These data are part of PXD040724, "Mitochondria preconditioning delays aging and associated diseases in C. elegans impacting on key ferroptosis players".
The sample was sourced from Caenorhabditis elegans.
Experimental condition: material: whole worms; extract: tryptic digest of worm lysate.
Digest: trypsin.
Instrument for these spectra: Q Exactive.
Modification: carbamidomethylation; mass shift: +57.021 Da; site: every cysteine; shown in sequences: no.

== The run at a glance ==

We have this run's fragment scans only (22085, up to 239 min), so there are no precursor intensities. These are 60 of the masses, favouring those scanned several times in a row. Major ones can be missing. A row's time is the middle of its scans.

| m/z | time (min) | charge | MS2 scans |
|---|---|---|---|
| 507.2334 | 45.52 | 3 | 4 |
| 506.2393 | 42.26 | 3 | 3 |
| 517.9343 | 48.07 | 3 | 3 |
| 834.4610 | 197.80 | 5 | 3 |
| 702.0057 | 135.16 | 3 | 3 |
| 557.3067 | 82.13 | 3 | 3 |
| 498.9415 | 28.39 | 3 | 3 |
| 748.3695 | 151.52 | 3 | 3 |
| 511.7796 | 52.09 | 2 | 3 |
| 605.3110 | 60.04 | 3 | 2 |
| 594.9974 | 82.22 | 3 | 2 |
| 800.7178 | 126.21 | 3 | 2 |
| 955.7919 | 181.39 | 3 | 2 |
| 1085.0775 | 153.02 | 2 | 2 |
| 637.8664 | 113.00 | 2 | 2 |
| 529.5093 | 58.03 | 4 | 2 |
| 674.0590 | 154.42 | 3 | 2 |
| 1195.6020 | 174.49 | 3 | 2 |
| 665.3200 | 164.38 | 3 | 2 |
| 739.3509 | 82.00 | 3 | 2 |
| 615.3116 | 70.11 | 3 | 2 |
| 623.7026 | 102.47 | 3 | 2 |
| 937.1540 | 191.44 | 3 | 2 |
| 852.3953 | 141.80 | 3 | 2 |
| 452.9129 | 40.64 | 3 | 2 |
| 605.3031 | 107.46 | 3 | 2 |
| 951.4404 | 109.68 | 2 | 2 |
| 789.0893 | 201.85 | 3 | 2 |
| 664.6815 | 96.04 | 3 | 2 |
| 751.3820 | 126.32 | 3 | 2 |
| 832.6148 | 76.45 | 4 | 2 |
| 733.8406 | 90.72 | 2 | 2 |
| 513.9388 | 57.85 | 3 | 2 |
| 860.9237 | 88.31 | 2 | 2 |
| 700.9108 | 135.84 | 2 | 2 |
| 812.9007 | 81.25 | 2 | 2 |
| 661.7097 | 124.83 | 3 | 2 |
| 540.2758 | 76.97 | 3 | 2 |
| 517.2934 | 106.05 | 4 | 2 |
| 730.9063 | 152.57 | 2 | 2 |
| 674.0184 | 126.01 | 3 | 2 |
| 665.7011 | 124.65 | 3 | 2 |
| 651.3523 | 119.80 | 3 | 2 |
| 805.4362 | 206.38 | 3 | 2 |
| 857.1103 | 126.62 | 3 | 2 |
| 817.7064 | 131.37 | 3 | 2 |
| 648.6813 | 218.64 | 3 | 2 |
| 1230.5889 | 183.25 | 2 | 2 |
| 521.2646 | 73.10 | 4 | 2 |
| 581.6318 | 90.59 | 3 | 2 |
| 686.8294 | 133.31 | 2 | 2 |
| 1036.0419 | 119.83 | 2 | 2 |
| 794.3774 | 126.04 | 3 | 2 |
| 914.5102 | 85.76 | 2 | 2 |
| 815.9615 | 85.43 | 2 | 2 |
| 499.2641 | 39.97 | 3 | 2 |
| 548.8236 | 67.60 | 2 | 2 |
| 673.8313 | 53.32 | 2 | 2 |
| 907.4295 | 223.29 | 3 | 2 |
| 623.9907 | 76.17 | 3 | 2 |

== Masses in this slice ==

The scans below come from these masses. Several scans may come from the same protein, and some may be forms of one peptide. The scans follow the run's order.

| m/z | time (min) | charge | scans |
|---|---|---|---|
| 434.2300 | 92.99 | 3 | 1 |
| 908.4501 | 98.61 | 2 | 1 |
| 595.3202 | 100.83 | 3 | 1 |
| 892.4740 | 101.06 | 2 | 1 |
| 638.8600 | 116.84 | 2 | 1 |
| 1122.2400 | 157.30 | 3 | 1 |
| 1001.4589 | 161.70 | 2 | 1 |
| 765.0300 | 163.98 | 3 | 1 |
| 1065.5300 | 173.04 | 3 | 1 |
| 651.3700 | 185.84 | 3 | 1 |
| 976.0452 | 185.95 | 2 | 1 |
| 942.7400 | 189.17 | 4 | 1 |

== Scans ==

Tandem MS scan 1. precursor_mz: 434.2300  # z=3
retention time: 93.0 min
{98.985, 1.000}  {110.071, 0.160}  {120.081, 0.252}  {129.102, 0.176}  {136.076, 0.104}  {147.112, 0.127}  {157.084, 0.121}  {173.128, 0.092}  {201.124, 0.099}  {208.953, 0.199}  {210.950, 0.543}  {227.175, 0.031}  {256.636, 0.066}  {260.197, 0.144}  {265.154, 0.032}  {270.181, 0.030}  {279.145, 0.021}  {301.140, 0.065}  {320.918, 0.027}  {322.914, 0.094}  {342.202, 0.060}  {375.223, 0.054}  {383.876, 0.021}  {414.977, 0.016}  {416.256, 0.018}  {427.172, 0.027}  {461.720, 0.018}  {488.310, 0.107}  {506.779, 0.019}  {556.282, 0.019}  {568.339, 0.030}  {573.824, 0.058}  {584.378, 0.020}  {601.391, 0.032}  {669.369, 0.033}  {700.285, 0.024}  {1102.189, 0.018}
Peaks accounted for:
147.11 → y1
260.20 → y2
375.22 → y3
488.31 → y4
601.39 → y5
427.17 → b4
700.29 → b6
129.10 → y1-H2O
110.07 → imm. H
Sequences that fit:
1. GMHTLCLLDIK (99%)
From: diphthine methyl ester synthase (dph-5, Q17514)

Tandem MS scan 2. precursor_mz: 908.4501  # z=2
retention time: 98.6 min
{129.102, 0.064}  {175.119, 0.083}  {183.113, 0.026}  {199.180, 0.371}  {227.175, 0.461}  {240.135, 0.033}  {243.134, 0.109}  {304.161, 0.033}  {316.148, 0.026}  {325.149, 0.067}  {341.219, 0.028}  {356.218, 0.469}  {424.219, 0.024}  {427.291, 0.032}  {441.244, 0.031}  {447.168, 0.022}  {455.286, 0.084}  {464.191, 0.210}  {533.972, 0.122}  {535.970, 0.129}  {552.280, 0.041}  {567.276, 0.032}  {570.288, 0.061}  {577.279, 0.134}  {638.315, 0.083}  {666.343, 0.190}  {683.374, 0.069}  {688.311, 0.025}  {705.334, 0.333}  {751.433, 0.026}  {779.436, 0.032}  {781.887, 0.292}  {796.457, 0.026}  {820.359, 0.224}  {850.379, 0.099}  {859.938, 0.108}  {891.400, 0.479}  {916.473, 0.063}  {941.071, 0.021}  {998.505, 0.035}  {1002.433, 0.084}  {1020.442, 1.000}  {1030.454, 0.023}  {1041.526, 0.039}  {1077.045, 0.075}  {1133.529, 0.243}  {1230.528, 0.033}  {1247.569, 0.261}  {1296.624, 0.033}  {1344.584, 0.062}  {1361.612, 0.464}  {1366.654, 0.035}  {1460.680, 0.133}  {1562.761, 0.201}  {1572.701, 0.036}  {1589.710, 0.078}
Peaks accounted for:
175.12 → y1
304.16 → y2
464.19 → y3
577.28 → y4
705.33 → y5
820.36 → y6
891.40 → y7
1020.44 → y8
1133.53 → y9
1247.57 → y10
1361.61 → y11
1460.68 → y12
1589.71 → y13
227.18 → b2
356.22 → b3
455.29 → b4
683.37 → b6
796.46 → b7
447.17 → y3-NH3
688.31 → y5-NH3
1002.43 → y8-H2O
1344.58 → y11-NH3
1572.70 → y13-NH3
666.34 → b6-NH3
779.44 → b7-NH3
199.18 → a2
427.29 → a4
243.13 → internal LE
441.24 → internal VNNI
Sequences that fit:
1. LLEVNNIEADQICER (99%)
From: Delta(3),Delta(2)-enoyl-CoA isomerase (ech-4, Q09603)

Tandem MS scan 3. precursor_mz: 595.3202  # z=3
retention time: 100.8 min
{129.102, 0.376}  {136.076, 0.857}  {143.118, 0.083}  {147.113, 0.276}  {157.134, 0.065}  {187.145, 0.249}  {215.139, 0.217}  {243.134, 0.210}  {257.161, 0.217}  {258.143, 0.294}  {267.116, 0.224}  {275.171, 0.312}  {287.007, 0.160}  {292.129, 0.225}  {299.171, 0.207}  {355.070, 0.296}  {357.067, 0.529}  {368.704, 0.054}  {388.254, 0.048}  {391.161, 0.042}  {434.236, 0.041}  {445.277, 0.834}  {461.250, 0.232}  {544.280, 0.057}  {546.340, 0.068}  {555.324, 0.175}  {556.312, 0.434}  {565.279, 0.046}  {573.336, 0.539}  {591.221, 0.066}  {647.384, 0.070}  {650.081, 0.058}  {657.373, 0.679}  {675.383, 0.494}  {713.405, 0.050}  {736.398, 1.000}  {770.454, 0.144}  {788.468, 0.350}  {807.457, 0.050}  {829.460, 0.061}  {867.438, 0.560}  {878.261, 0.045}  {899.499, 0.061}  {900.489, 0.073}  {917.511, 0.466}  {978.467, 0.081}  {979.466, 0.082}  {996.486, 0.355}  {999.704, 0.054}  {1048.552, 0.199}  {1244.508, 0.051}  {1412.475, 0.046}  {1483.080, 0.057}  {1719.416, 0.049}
Peaks accounted for:
147.11 → y1
275.17 → y2
388.25 → y3
445.28 → y4
573.34 → y5
736.40 → y6
368.70 → y6 2+
867.44 → y7
996.49 → y8
461.25 → b4
675.38 → b6
788.47 → b7
917.51 → b8
1048.55 → b9
129.10 → y1-H2O
257.16 → y2-H2O
258.14 → y2-NH3
556.31 → y5-NH3
978.47 → y8-H2O
979.47 → y8-NH3
657.37 → b6-H2O
770.45 → b7-H2O
899.50 → b8-H2O
900.49 → b8-NH3
647.38 → a6
187.15 → internal LT-CO
215.14 → internal LT
243.13 → internal LE
292.13 → internal YQ
299.17 → internal NAL
136.08 → imm. Y
Sequences that fit:
1. KFNALTLEMYQGIQK (99%)
From: Delta(3),Delta(2)-enoyl-CoA isomerase (ech-4, Q09603)

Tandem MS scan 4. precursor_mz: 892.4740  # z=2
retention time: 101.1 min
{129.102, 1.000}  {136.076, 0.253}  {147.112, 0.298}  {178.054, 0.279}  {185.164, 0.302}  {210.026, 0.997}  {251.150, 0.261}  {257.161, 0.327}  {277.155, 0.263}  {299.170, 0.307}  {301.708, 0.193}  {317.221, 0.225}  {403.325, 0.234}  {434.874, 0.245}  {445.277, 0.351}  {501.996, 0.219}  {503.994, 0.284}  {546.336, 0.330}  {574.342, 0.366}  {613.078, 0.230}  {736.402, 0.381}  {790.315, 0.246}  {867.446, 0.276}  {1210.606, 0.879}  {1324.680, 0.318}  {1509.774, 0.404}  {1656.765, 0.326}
The same neutral mass as scan 3, in a different charge state and at about the same time. Shared peaks include that scan's y1, y4, y6 and y7.
Peaks accounted for:
147.11 → y1
445.28 → y4
736.40 → y6
867.45 → y7
1210.61 → y10
574.34 → b5
1509.77 → b13
129.10 → y1-H2O
257.16 → y2-H2O
546.34 → a5
299.17 → internal NAL
136.08 → imm. Y
Sequences that fit:
1. KFNALTLEMYQGIQK (90%)
From: Delta(3),Delta(2)-enoyl-CoA isomerase (ech-4, Q09603)

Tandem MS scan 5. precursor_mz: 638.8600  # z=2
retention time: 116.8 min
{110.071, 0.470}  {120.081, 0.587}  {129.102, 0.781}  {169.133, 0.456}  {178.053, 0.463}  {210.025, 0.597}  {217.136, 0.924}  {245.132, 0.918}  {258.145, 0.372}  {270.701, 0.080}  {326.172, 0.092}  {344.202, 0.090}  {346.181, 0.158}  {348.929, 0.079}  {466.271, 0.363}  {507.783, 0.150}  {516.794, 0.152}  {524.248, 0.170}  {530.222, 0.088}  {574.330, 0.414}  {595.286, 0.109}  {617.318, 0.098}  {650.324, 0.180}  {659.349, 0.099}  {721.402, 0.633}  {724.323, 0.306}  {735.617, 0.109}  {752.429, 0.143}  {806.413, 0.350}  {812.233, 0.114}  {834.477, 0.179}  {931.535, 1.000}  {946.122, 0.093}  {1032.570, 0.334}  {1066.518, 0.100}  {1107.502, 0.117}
Peaks accounted for:
574.33 → y5
721.40 → y6
834.48 → y7
931.54 → y8
466.27 → y8 2+
1032.57 → y9
516.79 → y9 2+
245.13 → b2
346.18 → b3
507.78 → y9-H2O 2+
217.14 → a2
120.08 → imm. F
Sequences that fit:
1. IMTPLFSQIAR (99%)
From: Serine/threonine protein phosphatase 2A regulatory subunit (pptr-2, A9UJN4)

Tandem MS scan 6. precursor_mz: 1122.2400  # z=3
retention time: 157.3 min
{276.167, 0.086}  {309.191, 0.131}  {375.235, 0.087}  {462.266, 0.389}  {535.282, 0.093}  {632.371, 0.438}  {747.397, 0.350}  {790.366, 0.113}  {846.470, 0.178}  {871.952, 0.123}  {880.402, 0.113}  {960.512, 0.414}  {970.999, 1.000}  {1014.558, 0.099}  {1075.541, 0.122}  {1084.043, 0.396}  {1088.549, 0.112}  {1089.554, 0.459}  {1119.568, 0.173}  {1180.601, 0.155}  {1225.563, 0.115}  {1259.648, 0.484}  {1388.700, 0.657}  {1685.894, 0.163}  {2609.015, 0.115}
Peaks accounted for:
276.17 → y2
375.24 → y3
462.27 → y4
632.37 → y6
747.40 → y7
846.47 → y8
960.51 → y9
1089.55 → y10
1259.65 → y12
1388.70 → y13
871.95 → y17 2+
971.00 → y19 2+
1084.04 → y21 2+
1119.57 → y22 2+
1075.54 → y21-NH3 2+
309.19 → b4-H2O
Sequences that fit:
1. LVGGLISEEASAAPEPTGPSIEGLENVDGLSVTR (90%)
From: Delta(3),Delta(2)-enoyl-CoA isomerase (ech-4, Q09603)

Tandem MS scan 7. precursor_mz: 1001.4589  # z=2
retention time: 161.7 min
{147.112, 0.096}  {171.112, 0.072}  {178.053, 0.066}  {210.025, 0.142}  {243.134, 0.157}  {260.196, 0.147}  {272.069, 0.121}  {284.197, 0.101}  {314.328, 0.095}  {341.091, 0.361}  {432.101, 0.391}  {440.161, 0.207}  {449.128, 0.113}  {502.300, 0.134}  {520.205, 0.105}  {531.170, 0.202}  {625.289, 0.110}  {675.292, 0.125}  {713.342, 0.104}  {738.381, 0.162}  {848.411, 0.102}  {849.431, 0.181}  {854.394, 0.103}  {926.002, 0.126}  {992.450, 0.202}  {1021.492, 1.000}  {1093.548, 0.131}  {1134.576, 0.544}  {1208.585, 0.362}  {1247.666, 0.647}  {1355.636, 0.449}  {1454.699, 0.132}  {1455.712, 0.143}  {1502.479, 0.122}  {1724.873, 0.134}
Peaks accounted for:
147.11 → y1
260.20 → y2
1093.55 → y10
1208.59 → y11
1355.64 → y12
1454.70 → y13
449.13 → b3
848.41 → y15-H2O 2+
272.07 → b2-NH3
432.10 → b3-NH3
531.17 → b4-NH3
992.45 → precursor-H2O 2+
1455.71 → y13 isotope
Sequences that fit:
1. QCCVVFDFANDALSDLK (90%)
From: Serine/threonine protein phosphatase 2A regulatory subunit (pptr-2, A9UJN4)

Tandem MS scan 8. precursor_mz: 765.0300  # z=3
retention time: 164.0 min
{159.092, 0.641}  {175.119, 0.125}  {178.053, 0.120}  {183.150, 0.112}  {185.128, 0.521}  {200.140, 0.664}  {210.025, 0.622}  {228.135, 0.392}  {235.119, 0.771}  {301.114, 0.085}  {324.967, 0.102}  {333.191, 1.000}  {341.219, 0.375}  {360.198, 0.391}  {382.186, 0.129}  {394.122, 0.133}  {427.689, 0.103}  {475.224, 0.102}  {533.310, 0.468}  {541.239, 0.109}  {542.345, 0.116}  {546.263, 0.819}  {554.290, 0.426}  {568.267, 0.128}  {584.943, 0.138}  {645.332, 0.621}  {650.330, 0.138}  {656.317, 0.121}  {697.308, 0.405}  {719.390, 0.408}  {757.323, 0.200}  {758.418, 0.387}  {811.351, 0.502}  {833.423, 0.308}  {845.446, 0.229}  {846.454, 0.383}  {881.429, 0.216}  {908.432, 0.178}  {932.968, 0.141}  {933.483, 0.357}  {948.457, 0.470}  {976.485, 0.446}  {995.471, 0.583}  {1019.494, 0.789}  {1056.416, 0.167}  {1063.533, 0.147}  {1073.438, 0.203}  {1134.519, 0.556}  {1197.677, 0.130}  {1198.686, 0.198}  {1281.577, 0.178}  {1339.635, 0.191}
Peaks accounted for:
175.12 → y1
360.20 → y3
475.22 → y4
546.26 → y5
645.33 → y6
758.42 → y7
845.45 → y8
976.49 → y9
185.13 → b2
301.11 → internal ADN
159.09 → imm. W
846.45 → y8 isotope
Sequences that fit:
1. ALYYWNNEYVMSLVADNAR at M+1 (75%)
2. ALYYWNN[Deamidated]EYVMSLVADNAR (10%)
3. ALYYWN[Deamidated]NEYVMSLVADNAR (10%)
From: Serine/threonine protein phosphatase 2A regulatory subunit (pptr-2, A9UJN4)

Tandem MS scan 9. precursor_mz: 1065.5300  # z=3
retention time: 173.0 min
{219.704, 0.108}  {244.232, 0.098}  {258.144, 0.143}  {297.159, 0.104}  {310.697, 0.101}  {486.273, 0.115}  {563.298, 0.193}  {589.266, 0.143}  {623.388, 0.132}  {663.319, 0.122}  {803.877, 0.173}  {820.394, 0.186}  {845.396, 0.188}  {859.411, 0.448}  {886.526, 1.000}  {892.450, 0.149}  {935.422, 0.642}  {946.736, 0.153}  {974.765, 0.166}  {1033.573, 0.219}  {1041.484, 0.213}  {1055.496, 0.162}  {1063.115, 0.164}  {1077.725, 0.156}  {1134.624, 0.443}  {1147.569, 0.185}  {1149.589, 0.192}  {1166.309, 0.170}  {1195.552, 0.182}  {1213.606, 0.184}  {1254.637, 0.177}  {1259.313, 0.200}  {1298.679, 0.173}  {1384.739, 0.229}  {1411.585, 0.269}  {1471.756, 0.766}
Peaks accounted for:
563.30 → y5
886.53 → y8
1033.57 → y9
1134.62 → y10
1384.74 → y12
1471.76 → y13
859.41 → b8
1254.64 → b12
803.88 → b16-H2O 2+
258.14 → internal GSL
Sequences that fit:
1. ASFHTPFAPLGQSPEGVSSYTFPLIMGSLR (90%)
From: Delta(3),Delta(2)-enoyl-CoA isomerase (ech-4, Q09603)

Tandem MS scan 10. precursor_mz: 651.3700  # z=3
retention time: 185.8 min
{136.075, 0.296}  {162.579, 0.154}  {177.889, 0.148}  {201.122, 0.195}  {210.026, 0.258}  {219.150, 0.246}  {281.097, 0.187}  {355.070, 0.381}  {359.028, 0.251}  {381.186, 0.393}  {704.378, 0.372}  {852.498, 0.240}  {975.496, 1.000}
Peaks accounted for:
704.38 → y6
975.50 → y9
219.15 → a2
201.12 → internal TV
136.08 → imm. Y
Sequences that fit:
1. VFYLIGLGLGDVEDITVK at M+1 (60%)
2. something unlisted (40%)
From: diphthine methyl ester synthase (dph-5, Q17514), if the peptide is right

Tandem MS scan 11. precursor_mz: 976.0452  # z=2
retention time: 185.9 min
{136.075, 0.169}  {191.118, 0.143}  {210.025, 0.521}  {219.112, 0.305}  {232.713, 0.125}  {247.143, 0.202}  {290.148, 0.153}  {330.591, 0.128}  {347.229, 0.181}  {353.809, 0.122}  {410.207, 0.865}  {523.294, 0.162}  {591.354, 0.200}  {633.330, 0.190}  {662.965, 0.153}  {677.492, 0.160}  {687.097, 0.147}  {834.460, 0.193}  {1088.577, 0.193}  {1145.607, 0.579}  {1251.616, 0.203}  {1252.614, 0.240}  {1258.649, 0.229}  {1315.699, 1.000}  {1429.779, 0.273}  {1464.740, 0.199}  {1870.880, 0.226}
Peaks accounted for:
347.23 → y3
1088.58 → y10
1145.61 → y11
1315.70 → y13
247.14 → b2
410.21 → b3
523.29 → b4
136.08 → imm. Y
Sequences that fit:
1. VFYLIGLGLGDVEDITVK (90%)
From: diphthine methyl ester synthase (dph-5, Q17514)

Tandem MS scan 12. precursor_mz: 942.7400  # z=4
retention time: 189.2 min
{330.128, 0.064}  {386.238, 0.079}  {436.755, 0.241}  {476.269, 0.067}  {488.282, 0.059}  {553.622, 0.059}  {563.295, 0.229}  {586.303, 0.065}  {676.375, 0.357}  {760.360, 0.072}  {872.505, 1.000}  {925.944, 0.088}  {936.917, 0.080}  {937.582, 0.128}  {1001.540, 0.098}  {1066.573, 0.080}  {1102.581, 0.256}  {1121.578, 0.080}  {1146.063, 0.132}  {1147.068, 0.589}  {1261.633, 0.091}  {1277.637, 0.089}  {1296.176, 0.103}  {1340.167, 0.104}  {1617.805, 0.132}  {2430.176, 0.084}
Peaks accounted for:
476.27 → y4
563.30 → y5
676.38 → y6
872.51 → y8
436.76 → y8 2+
1001.54 → y9
1102.58 → y10
1617.81 → b14
1066.57 → y19-H2O 2+
488.28 → internal VQFI
Sequences that fit:
1. SLSVYHPQLAYCVVQFIEKDSSLTEPVISGMLR at M+1 (55%)
2. something unlisted (45%)
From: Serine/threonine protein phosphatase 2A regulatory subunit (pptr-2, A9UJN4), if the peptide is right

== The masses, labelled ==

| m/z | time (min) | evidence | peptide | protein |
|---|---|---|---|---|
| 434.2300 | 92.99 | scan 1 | GMHTLCLLDIK | dph-5 |
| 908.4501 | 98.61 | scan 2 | LLEVNNIEADQICER | ech-4 |
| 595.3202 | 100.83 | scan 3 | KFNALTLEMYQGIQK | ech-4 |
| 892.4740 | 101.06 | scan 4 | KFNALTLEMYQGIQK | ech-4 |
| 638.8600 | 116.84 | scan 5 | IMTPLFSQIAR | pptr-2 |
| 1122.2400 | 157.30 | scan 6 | LVGGLISEEASAAPEPTGPSIEGLENVDGLSVTR | ech-4 |
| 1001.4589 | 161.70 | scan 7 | QCCVVFDFANDALSDLK | pptr-2 |
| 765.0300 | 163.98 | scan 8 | ALYYWNNEYVMSLVADNAR at M+1 (uncertain) | pptr-2 |
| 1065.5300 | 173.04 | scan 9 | ASFHTPFAPLGQSPEGVSSYTFPLIMGSLR | ech-4 |
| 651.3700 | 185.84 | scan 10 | VFYLIGLGLGDVEDITVK at M+1 (uncertain) | dph-5, if the peptide is right |
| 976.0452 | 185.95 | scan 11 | VFYLIGLGLGDVEDITVK | dph-5 |
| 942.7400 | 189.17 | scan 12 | SLSVYHPQLAYCVVQFIEKDSSLTEPVISGMLR at M+1 (uncertain) | pptr-2, if the peptide is right |

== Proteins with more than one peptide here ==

- Scans 1 and 11: 2 peptides of diphthine methyl ester synthase (dph-5, Q17514). These scans cover residues 2-19 and 159-169 of its 274 residues. Scan 10 may belong here too.
- Scans 2, 3, 4, 6 and 9: 4 peptides of Delta(3),Delta(2)-enoyl-CoA isomerase (ech-4, Q09603). These scans cover residues 100-133, 147-161, 257-286 and 351-365 of its 385 residues.
- Scans 5, 7 and 8: 3 peptides of Serine/threonine protein phosphatase 2A regulatory subunit (pptr-2, A9UJN4). These scans cover residues 118-134, 394-404 and 417-435 of its 607 residues. Scan 12 may belong here too.